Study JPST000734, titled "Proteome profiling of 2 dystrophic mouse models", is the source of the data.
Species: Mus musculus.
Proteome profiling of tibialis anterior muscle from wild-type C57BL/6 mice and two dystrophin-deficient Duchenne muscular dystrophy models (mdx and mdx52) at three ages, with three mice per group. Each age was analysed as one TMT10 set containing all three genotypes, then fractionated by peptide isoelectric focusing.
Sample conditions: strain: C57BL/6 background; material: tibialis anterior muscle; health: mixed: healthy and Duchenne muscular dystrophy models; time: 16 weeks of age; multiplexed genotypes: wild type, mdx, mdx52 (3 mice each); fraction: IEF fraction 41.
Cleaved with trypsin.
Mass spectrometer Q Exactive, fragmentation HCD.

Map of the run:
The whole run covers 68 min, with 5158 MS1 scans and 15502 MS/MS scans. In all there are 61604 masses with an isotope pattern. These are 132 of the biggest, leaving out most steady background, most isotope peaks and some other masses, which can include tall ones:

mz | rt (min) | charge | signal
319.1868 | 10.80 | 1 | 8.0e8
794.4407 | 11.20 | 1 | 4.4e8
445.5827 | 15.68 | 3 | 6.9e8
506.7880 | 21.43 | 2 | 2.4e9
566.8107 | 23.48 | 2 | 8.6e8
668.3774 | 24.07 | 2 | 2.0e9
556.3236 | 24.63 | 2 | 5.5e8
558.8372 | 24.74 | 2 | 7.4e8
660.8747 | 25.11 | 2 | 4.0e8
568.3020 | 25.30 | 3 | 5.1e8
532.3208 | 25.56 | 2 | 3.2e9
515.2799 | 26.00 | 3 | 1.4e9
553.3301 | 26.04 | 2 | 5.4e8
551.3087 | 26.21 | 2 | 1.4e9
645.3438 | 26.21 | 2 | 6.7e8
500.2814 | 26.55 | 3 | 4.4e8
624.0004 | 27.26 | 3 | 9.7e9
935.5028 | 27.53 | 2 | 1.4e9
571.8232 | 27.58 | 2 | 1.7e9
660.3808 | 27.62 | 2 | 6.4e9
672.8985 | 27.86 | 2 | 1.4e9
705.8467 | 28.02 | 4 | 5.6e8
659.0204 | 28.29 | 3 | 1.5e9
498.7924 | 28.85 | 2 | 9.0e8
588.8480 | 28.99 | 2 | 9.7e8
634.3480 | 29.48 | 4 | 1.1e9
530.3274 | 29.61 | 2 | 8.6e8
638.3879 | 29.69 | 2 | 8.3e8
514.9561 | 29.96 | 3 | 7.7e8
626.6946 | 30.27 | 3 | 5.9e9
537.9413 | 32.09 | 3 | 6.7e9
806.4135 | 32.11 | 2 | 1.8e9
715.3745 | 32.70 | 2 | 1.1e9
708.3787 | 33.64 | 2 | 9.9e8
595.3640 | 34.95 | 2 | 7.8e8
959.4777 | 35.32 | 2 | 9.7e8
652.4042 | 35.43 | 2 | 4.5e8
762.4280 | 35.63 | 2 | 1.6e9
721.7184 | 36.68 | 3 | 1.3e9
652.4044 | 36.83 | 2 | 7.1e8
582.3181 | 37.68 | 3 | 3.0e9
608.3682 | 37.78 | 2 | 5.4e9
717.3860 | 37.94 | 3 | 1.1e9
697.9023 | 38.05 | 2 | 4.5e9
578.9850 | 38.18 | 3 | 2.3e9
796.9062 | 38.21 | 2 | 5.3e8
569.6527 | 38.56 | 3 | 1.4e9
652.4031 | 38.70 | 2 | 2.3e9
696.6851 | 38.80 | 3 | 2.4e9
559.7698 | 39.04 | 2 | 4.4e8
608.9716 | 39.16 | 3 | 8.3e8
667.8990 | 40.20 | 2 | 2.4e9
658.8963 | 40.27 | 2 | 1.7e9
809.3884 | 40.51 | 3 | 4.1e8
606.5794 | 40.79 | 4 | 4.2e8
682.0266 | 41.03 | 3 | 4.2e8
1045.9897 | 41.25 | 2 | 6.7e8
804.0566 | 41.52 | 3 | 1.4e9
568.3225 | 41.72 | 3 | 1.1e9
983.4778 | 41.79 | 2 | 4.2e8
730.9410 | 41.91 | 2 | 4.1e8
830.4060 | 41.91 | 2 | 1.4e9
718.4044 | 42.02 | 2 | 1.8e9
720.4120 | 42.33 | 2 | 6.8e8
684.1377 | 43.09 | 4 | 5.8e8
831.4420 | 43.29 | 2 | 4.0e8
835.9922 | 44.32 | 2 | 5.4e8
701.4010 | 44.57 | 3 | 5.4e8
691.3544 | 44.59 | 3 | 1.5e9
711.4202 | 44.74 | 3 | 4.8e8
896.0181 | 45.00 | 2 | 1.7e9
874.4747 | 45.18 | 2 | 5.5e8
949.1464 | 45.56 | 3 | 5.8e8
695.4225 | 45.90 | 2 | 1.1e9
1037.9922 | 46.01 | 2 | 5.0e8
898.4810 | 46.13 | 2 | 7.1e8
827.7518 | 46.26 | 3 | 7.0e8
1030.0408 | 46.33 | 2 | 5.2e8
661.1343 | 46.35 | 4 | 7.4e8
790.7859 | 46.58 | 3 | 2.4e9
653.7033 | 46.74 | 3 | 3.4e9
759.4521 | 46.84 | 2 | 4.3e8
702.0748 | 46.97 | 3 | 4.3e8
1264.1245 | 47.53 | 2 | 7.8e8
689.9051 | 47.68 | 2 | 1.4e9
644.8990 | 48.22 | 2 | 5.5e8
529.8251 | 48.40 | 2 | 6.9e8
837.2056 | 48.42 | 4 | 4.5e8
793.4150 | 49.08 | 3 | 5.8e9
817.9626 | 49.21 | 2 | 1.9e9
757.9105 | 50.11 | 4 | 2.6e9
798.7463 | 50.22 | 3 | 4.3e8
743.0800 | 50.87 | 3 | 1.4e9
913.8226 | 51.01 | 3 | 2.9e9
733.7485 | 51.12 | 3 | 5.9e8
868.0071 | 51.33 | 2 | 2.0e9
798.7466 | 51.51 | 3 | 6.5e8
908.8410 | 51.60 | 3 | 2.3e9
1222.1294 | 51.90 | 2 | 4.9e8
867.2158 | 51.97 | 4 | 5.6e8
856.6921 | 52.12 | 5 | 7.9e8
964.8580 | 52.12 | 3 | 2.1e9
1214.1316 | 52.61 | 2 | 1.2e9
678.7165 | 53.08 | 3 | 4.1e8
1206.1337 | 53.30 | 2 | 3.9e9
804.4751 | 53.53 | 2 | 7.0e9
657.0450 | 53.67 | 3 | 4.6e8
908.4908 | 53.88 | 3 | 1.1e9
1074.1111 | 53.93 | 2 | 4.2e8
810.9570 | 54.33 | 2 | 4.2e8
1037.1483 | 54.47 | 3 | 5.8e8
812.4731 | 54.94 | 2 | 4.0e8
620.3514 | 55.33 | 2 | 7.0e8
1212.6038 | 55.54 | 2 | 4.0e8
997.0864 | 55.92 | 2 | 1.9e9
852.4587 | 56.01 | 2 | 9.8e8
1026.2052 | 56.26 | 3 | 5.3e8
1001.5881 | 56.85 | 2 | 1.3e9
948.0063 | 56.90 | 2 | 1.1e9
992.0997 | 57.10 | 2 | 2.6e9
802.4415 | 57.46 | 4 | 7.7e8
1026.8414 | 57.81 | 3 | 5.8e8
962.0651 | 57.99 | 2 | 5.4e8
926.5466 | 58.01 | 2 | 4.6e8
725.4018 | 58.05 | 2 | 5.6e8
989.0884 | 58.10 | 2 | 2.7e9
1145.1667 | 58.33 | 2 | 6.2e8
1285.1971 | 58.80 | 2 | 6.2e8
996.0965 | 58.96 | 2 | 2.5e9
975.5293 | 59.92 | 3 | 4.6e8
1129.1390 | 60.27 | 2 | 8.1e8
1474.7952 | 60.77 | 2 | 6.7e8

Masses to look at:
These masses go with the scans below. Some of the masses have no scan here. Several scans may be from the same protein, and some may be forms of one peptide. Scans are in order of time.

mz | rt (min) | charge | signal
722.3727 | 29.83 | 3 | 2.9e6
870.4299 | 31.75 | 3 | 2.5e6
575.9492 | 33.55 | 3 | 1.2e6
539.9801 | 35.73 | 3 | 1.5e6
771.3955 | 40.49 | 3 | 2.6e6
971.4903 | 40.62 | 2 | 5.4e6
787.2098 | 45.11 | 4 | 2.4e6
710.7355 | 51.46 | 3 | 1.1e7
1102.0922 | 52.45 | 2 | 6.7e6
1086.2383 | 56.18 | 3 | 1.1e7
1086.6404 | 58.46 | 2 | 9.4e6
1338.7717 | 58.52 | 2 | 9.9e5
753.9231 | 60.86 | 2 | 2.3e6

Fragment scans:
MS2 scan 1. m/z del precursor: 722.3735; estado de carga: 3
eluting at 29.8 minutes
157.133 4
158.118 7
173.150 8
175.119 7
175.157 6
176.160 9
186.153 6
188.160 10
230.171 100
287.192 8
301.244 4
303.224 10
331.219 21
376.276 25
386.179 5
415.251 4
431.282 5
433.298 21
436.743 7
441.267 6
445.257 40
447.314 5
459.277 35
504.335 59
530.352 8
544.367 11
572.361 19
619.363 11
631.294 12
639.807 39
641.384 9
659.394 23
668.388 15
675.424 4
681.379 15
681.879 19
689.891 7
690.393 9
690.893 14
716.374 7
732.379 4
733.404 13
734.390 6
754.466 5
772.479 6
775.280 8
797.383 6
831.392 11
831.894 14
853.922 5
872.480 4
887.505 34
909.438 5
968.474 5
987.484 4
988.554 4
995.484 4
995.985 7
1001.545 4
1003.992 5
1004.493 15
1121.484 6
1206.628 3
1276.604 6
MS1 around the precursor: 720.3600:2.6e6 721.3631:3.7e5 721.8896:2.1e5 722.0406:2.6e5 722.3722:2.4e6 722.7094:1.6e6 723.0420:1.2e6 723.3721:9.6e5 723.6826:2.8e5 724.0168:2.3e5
What each peak is:
m/z 230.171: whole tag
m/z 303.224: a1
m/z 331.219: b1
m/z 376.276: y1
m/z 386.179: int(DRN)
m/z 431.282: a2
m/z 433.298: y2
m/z 436.743: y6-NH3²⁺
m/z 441.267: b2-H2O
m/z 445.257: y6²⁺
m/z 459.277: b2
m/z 504.335: y3
m/z 544.367: a3
m/z 572.361: b3
m/z 619.363: y4
m/z 631.294: y9-NH3²⁺
m/z 639.807: y9²⁺
m/z 641.384: b4-H2O
m/z 659.394: b4
m/z 716.374: prec-H2O³⁺
m/z 733.404: y5
m/z 754.466: b5-H2O
m/z 772.479: b5
m/z 797.383: y12²⁺
m/z 831.392: b12²⁺
m/z 831.894: b12²⁺ iso1
m/z 853.922: y13²⁺
m/z 872.480: y6-NH3
m/z 887.505: b6
m/z 909.438: y14-NH3²⁺
m/z 1001.545: b7
m/z 1276.604: b9
Match: (tmt)-TQLSIDNC(cam)DRNDAGK(tmt) (99%)

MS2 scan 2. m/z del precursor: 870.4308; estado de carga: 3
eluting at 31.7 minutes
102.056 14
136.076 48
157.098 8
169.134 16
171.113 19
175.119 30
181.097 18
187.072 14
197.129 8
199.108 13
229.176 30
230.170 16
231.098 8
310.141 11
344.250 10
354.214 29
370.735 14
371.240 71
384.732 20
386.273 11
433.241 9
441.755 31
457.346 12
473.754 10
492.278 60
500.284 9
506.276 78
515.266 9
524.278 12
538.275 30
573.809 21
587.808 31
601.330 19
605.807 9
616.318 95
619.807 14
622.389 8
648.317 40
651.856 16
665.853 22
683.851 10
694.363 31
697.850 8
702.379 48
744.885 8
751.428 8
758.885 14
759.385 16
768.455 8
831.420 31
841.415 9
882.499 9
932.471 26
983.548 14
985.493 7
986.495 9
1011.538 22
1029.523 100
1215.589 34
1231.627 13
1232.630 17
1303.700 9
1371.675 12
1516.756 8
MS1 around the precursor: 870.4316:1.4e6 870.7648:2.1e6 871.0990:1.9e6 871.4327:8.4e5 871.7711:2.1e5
What each peak is:
m/z 102.056: E immonium
m/z 136.076: Y immonium
m/z 157.098: int(GV)
m/z 169.134: int(PV-CO)
m/z 171.113: int(PT-CO)
m/z 175.119: y1
m/z 181.097: int(PT-H2O)
m/z 187.072: int(GE)
m/z 197.129: int(PV)
m/z 199.108: int(PT)
m/z 230.170: whole tag
m/z 231.098: int(TE)
m/z 354.214: y3-NH3
m/z 371.240: y3
m/z 386.273: b1
m/z 457.346: a2
m/z 473.754: b6²⁺
m/z 500.284: y4
m/z 515.266: y9²⁺
m/z 538.275: b7²⁺
m/z 601.330: y5
m/z 619.807: b8²⁺
m/z 648.317: b9²⁺
m/z 697.850: b10²⁺
m/z 702.379: y6
m/z 768.455: b5-CH4SO
m/z 831.420: y7
m/z 882.499: b6-CH4SO
m/z 932.471: y8
m/z 1011.538: b7-CH4SO
m/z 1029.523: y9
m/z 1215.589: y11
m/z 1231.627: b9-CH4SO
m/z 1232.630: b9-CH4SO iso1
m/z 1371.675: y13
m/z 1516.756: b12-CH4SO
Match: (tmt)-RVM(ox)AENEYGVGEPTETTEPVR (99%)

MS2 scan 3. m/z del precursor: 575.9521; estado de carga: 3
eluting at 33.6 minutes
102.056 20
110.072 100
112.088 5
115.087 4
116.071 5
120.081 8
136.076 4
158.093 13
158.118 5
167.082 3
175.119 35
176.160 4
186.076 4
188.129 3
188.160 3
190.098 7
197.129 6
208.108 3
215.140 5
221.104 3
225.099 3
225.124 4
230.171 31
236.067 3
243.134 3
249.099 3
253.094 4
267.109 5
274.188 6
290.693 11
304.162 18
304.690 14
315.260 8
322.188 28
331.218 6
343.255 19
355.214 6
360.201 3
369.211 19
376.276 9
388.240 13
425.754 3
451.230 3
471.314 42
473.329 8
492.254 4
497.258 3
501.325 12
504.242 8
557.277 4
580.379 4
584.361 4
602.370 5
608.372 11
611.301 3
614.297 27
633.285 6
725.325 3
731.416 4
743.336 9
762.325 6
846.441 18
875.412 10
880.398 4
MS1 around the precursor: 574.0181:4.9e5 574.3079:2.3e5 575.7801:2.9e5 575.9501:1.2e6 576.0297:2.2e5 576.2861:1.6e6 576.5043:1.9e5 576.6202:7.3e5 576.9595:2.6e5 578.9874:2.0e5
What each peak is:
m/z 102.056: E immonium
m/z 110.072: H immonium
m/z 112.088: R-NH3 immonium
m/z 120.081: F immonium
m/z 136.076: Y immonium
m/z 158.093: y1-NH3
m/z 175.119: y1
m/z 197.129: int(LT-H2O)
m/z 215.140: int(LT)
m/z 225.099: int(DH-CO)
m/z 230.171: whole tag
m/z 249.099: int(HE-H2O)
m/z 253.094: int(DH)
m/z 267.109: int(HE)
m/z 322.188: y2
m/z 331.218: b1
m/z 388.240: b2
m/z 451.230: y3
m/z 473.329: a3
m/z 492.254: b7²⁺
m/z 501.325: b3
m/z 584.361: b4-H2O
m/z 602.370: b4
m/z 614.297: y4
m/z 725.325: y5-H2O
m/z 731.416: b5
m/z 743.336: y5
m/z 846.441: b6
m/z 880.398: y6
Match: (tmt)-TGLTEDHEYEFR (90%)

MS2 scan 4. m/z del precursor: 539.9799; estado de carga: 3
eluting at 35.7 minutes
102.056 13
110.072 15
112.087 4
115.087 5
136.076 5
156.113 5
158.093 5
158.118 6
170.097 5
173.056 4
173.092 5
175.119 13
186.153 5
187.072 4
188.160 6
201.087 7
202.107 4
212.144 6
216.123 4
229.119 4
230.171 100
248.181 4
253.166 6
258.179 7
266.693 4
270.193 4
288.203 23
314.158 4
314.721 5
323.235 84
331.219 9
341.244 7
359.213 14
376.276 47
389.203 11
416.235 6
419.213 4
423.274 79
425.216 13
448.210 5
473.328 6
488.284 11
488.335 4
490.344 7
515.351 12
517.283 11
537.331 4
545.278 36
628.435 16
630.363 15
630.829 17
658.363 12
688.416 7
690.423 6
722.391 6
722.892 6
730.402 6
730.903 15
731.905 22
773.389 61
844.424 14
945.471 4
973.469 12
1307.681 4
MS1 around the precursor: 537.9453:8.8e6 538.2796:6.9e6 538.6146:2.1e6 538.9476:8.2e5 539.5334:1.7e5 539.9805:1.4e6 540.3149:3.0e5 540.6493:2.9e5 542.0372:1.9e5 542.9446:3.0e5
What each peak is:
m/z 102.056: E immonium
m/z 112.087: R-NH3 immonium
m/z 173.092: int(AE-CO)
m/z 187.072: int(GE)
m/z 201.087: int(AE)
m/z 229.119: int(LD)
m/z 230.171: whole tag
m/z 258.179: y2-NH3²⁺
m/z 266.693: y2²⁺
m/z 270.193: int(LR)
m/z 314.721: y3-NH3²⁺
m/z 323.235: y3²⁺
m/z 331.219: a1
m/z 359.213: b1
m/z 376.276: y1
m/z 416.235: b2
m/z 423.274: y5²⁺
m/z 515.351: y2-NH3
m/z 517.283: a3
m/z 537.331: y7²⁺
m/z 545.278: b3
m/z 628.435: y3-NH3
m/z 630.363: y9²⁺
m/z 658.363: b4
m/z 773.389: b5
m/z 844.424: b6
m/z 945.471: a7
m/z 973.469: b7
Match: (tmt)-EGELDAELRK(tmt) (99%)

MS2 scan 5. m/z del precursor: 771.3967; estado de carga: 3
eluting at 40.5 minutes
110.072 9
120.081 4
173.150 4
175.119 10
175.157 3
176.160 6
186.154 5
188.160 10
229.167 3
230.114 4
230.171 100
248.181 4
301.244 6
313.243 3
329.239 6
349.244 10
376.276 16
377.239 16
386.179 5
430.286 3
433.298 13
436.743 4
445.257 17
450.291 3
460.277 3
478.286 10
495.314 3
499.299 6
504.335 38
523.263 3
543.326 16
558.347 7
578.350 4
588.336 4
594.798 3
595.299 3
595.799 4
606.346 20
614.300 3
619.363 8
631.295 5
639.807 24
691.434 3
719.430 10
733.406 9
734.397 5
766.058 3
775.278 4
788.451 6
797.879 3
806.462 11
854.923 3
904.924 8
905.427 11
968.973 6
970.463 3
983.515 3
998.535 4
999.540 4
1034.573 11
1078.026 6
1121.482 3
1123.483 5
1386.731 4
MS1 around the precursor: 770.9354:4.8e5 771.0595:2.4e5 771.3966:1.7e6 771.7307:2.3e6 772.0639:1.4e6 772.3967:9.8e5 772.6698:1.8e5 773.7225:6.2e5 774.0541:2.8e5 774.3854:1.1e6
Relative to scan 1, the neutral mass is about 147.07 Da heavier. The peaks in common include that scan's y1, y2, y3, y4, y5, y6²⁺ and y9²⁺. Shifted by that mass: that scan's b1 to 478.286 (b2 here), b2 to 606.346 (b3 here), b3 to 719.430 (b4 here), b4 to 806.462 (b5 here), b6 to 1034.573 (b7 here).
What each peak is:
m/z 120.081: F immonium
m/z 230.114: int(TQ)
m/z 230.171: whole tag
m/z 349.244: a1
m/z 376.276: y1
m/z 377.239: b1
m/z 386.179: int(DRN)
m/z 433.298: y2
m/z 436.743: y6-NH3²⁺
m/z 445.257: y6²⁺
m/z 450.291: a2
m/z 460.277: b2-H2O
m/z 478.286: b2
m/z 504.335: y3
m/z 578.350: a3
m/z 588.336: b3-H2O
m/z 606.346: b3
m/z 619.363: y4
m/z 631.295: y9-NH3²⁺
m/z 639.807: y9²⁺
m/z 691.434: a4
m/z 719.430: b4
m/z 733.406: y5
m/z 788.451: b5-H2O
m/z 806.462: b5
m/z 904.924: b13²⁺
m/z 905.427: b13²⁺ iso1
m/z 1034.573: b7
Match: (tmt)-FTQLSIDNC(cam)DRNDAGK(tmt) (99%)

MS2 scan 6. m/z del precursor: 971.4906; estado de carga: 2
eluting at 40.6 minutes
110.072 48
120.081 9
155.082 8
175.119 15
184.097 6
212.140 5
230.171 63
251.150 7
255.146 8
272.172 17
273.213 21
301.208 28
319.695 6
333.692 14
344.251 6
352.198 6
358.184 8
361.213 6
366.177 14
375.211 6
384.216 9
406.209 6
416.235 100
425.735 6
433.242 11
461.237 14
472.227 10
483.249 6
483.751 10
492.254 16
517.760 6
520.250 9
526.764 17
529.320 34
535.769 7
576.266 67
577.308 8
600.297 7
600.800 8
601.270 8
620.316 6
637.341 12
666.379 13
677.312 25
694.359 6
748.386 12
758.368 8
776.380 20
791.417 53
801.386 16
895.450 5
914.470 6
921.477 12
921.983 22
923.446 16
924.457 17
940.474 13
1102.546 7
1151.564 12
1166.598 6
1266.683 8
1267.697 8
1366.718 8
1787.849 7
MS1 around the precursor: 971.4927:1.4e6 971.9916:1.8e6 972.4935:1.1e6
What each peak is:
m/z 120.081: F immonium
m/z 175.119: y1
m/z 230.171: whole tag
m/z 255.146: y2-NH3
m/z 272.172: y2
m/z 273.213: a1
m/z 301.208: b1
m/z 366.177: int(PPGN)
m/z 406.209: int(PGPPG)
m/z 433.242: a2
m/z 461.237: b2
m/z 520.250: int(PGPPGN)
m/z 576.266: b3
m/z 620.316: y6-NH3
m/z 637.341: y6
m/z 677.312: b4
m/z 694.359: y7
m/z 748.386: a5
m/z 758.368: b5-H2O
m/z 776.380: b5
m/z 791.417: y8
m/z 895.450: a6
m/z 923.446: b6
m/z 924.457: b6 iso1
m/z 1151.564: b7
m/z 1166.598: y10
m/z 1366.718: y12
Match: (tmt)-AC(cam)DTVFK(succ)PGPPGNPR (90%)

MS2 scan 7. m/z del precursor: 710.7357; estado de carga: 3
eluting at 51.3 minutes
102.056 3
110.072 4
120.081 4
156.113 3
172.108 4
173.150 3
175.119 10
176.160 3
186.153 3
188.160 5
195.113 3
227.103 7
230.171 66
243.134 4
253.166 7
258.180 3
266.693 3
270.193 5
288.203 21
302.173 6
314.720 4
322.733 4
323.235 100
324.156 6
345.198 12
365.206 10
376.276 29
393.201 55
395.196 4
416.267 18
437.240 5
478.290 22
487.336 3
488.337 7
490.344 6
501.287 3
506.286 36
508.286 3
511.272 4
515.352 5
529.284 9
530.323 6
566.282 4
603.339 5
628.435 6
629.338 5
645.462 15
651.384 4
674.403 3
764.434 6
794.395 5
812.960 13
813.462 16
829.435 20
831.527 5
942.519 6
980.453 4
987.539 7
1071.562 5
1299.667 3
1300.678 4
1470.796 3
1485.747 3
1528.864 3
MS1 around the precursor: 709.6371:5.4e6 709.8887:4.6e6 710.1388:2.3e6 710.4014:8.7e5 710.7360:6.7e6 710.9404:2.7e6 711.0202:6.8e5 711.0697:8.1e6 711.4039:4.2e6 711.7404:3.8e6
What each peak is:
m/z 102.056: E immonium
m/z 195.113: int(PP)
m/z 227.103: int(PE)
m/z 230.171: whole tag
m/z 243.134: int(EI)
m/z 258.180: y2-NH3²⁺
m/z 266.693: y2²⁺
m/z 270.193: int(LR)
m/z 314.720: y3-NH3²⁺
m/z 323.235: y3²⁺
m/z 324.156: int(PPE)
m/z 365.206: a1
m/z 376.276: y1
m/z 393.201: b1
m/z 416.267: y5²⁺
m/z 437.240: int(LPPE)
m/z 478.290: a2
m/z 506.286: b2
m/z 515.352: y2-NH3
m/z 530.323: y7²⁺
m/z 566.282: int(PPEIE)
m/z 603.339: b3
m/z 628.435: y3-NH3
m/z 645.462: y3
m/z 651.384: y9²⁺
m/z 764.434: y11²⁺
m/z 812.960: y12²⁺
m/z 813.462: y12²⁺ iso1
m/z 829.435: b5
m/z 831.527: y5
m/z 942.519: b6
m/z 1071.562: b7
m/z 1299.667: b9
m/z 1300.678: b9 iso1
m/z 1485.747: b11
Match: (tmt)-M(diox)LPPEIELDADLRK(tmt) (90%)

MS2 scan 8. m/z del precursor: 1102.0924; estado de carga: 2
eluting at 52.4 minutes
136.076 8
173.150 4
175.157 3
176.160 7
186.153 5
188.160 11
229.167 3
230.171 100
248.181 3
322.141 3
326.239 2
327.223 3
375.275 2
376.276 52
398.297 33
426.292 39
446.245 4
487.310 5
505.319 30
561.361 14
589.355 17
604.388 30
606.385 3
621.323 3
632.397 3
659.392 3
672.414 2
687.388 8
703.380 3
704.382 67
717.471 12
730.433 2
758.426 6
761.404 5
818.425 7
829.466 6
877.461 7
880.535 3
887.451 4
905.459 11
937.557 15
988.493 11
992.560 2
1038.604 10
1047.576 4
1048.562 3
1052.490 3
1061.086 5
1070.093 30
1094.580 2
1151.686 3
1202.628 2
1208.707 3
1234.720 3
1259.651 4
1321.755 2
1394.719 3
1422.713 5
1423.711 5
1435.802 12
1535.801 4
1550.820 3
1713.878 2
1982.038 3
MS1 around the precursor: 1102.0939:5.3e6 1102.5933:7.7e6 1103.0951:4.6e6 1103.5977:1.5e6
What each peak is:
m/z 136.076: Y immonium
m/z 230.171: whole tag
m/z 322.141: int(TGY)
m/z 327.223: b1
m/z 376.276: y1
m/z 398.297: a2
m/z 426.292: b2
m/z 487.310: y2-H2O
m/z 505.319: y2
m/z 561.361: a3
m/z 589.355: b3
m/z 604.388: y3
m/z 704.382: b4
m/z 717.471: y4
m/z 761.404: b5
m/z 818.425: b6
m/z 877.461: a7
m/z 880.535: y5
m/z 887.451: b7-H2O
m/z 905.459: b7
m/z 937.557: y6
m/z 988.493: b8-CH4SO
m/z 1038.604: y7
m/z 1052.490: b8
m/z 1070.093: prec-CH4SO²⁺
m/z 1151.686: y8
m/z 1202.628: b10-CH4SO
m/z 1234.720: y9-CH4SO
m/z 1259.651: b11-CH4SO
m/z 1321.755: y10-CH4SO
m/z 1422.713: b12-CH4SO
m/z 1423.711: b12-CH4SO iso1
m/z 1435.802: y12-CH4SO
m/z 1535.801: b13-CH4SO
m/z 1550.820: y13-CH4SO
Match: (tmt)-PVYDGGSM(ox)ITGYIVEK(tmt) (99%)

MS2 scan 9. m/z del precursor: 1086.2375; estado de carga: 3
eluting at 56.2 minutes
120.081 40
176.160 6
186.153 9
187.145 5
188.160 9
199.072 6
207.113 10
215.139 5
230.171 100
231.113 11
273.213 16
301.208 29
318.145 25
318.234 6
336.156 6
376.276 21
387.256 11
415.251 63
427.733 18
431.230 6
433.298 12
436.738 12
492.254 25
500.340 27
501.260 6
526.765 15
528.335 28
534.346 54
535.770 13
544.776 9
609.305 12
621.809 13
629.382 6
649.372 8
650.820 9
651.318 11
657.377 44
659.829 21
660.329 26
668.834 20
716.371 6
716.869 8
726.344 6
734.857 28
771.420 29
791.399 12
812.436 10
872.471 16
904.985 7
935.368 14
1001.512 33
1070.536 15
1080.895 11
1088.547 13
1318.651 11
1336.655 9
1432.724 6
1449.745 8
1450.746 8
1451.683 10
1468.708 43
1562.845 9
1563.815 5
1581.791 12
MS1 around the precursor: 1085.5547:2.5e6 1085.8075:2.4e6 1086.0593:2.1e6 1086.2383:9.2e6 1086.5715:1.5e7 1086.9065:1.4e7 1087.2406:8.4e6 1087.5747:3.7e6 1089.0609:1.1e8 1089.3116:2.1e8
What each peak is:
m/z 120.081: F immonium
m/z 187.145: int(TL-CO)
m/z 215.139: int(TL)
m/z 230.171: whole tag
m/z 273.213: a1
m/z 301.208: b1
m/z 318.145: int(SFT-H2O)
m/z 336.156: int(SFT)
m/z 376.276: y1
m/z 387.256: a2
m/z 415.251: b2
m/z 433.298: y2
m/z 500.340: a3
m/z 528.335: b3
m/z 534.346: y3
m/z 621.809: y8²⁺
m/z 629.382: a4
m/z 649.372: y4
m/z 657.377: b4
m/z 726.344: y10-NH3²⁺
m/z 734.857: y10²⁺
m/z 771.420: b5
m/z 791.399: y11²⁺
m/z 812.436: y5
m/z 872.471: b6
m/z 1001.512: b7
m/z 1070.536: b8-H2O
m/z 1088.547: b8
m/z 1318.651: b10-H2O
m/z 1336.655: b10
m/z 1432.724: b11-NH3
m/z 1449.745: b11
m/z 1450.746: b11 iso1
m/z 1451.683: y10-NH3
m/z 1468.708: y10
m/z 1581.791: y11
Match: (tmt)-ANIENTESFTLLIIPEC(cam)NRYDTGK(tmt) (99%)

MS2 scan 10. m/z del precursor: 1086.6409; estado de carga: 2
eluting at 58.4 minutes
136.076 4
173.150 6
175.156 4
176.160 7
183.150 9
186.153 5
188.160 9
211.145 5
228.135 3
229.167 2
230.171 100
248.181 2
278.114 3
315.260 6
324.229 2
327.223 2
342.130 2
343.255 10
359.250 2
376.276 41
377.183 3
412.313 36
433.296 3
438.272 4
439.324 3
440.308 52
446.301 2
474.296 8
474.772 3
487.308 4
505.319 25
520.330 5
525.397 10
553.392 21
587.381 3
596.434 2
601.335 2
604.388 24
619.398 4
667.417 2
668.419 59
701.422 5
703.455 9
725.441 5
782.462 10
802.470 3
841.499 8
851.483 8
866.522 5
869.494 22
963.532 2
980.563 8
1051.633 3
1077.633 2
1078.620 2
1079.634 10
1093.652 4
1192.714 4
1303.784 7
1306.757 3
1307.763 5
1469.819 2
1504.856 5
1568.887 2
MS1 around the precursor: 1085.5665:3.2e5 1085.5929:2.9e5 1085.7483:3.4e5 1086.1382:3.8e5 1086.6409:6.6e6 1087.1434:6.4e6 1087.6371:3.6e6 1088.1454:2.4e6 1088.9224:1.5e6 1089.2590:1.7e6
What each peak is:
m/z 136.076: Y immonium
m/z 183.150: int(PI-CO)
m/z 211.145: int(PI)
m/z 228.135: int(IN)
m/z 230.171: whole tag
m/z 278.114: int(NY)
m/z 324.229: int(PII)
m/z 327.223: b1
m/z 359.250: y1-NH3
m/z 376.276: y1
m/z 377.183: int(NYV)
m/z 412.313: a2
m/z 438.272: int(PIIN)
m/z 440.308: b2
m/z 487.308: y2-H2O
m/z 505.319: y2
m/z 525.397: a3
m/z 553.392: b3
m/z 601.335: int(PIINY)
m/z 604.388: y3
m/z 668.419: b4
m/z 703.455: y4
m/z 725.441: b5
m/z 782.462: b6
m/z 841.499: a7
m/z 851.483: b7-H2O
m/z 866.522: y5
m/z 869.494: b7
m/z 963.532: y6-NH3
m/z 980.563: y6
m/z 1051.633: a9
m/z 1077.633: prec-H2O²⁺
m/z 1079.634: b9
m/z 1093.652: y7
m/z 1192.714: b10
m/z 1303.784: y9
m/z 1306.757: b11
m/z 1469.819: b12
m/z 1504.856: y12
m/z 1568.887: b13
Match: (tmt)-PIIDGGSPIINYVVEK(tmt) (99%)

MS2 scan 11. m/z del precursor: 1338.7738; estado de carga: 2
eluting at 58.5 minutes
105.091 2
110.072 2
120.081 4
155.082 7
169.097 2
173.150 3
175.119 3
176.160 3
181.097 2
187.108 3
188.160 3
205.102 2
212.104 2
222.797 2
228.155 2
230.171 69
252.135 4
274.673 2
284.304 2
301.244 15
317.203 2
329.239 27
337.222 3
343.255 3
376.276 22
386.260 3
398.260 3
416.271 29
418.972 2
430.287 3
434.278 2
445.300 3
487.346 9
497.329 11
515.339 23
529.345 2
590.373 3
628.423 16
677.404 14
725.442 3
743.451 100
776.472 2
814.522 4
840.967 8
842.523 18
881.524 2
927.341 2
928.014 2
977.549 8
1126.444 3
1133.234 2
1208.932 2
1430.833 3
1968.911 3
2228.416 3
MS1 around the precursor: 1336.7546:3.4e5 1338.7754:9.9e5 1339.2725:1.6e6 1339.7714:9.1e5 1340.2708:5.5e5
What each peak is:
m/z 155.082: int(PG)
m/z 169.097: int(SV-H2O)
m/z 187.108: int(SV)
m/z 230.171: whole tag
m/z 252.135: int(PGP)
m/z 301.244: a1
m/z 329.239: b1
m/z 376.276: y1
m/z 398.260: b2-H2O
m/z 416.271: b2
m/z 487.346: a3
m/z 497.329: b3-H2O
m/z 515.339: b3
m/z 590.373: y3
m/z 628.423: b4
m/z 677.404: y4
m/z 725.442: b5-H2O
m/z 743.451: b5
m/z 776.472: y5
m/z 814.522: a6
m/z 840.967: y14²⁺
m/z 842.523: b6
m/z 977.549: y7
Match: (tmt)-VSVLDVPGPPGPIEISNVSAE(me)K(tmt) (90%)

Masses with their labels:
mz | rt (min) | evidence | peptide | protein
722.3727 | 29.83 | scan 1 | (tmt)-TQLSIDNC(cam)DRNDAGK(tmt) | Ttn
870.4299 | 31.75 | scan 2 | (tmt)-RVM(ox)AENEYGVGEPTETTEPVR | Ttn
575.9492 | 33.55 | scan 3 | (tmt)-TGLTEDHEYEFR | Ttn
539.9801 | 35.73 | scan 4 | (tmt)-EGELDAELRK(tmt) | Ttn
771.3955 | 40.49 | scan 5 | (tmt)-FTQLSIDNC(cam)DRNDAGK(tmt) | Ttn
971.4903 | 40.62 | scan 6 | (tmt)-AC(cam)DTVFK(succ)PGPPGNPR | Ttn
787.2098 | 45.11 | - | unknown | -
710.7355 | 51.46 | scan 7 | (tmt)-M(diox)LPPEIELDADLRK(tmt) | Ttn
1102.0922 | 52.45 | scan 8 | (tmt)-PVYDGGSM(ox)ITGYIVEK(tmt) | Ttn
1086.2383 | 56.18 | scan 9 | (tmt)-ANIENTESFTLLIIPEC(cam)NRYDTGK(tmt) | Ttn
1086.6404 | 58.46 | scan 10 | (tmt)-PIIDGGSPIINYVVEK(tmt) | Ttn
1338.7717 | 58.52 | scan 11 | (tmt)-VSVLDVPGPPGPIEISNVSAE(me)K(tmt) | Ttn
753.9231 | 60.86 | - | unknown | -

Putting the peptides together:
- Scans 1, 2, 3, 4, 5, 6, 7, 8, 9, 10 and 11: 11 peptides of Titin (Ttn, A2ASS6). These scans cover residues 21481-21490, 21599-21614, 22256-22277, 22610-22633, 22729-22749, 23538-23552, 23644-23657, 25333-25348, 25670-25681 and 25866-25881 of its 35213 residues.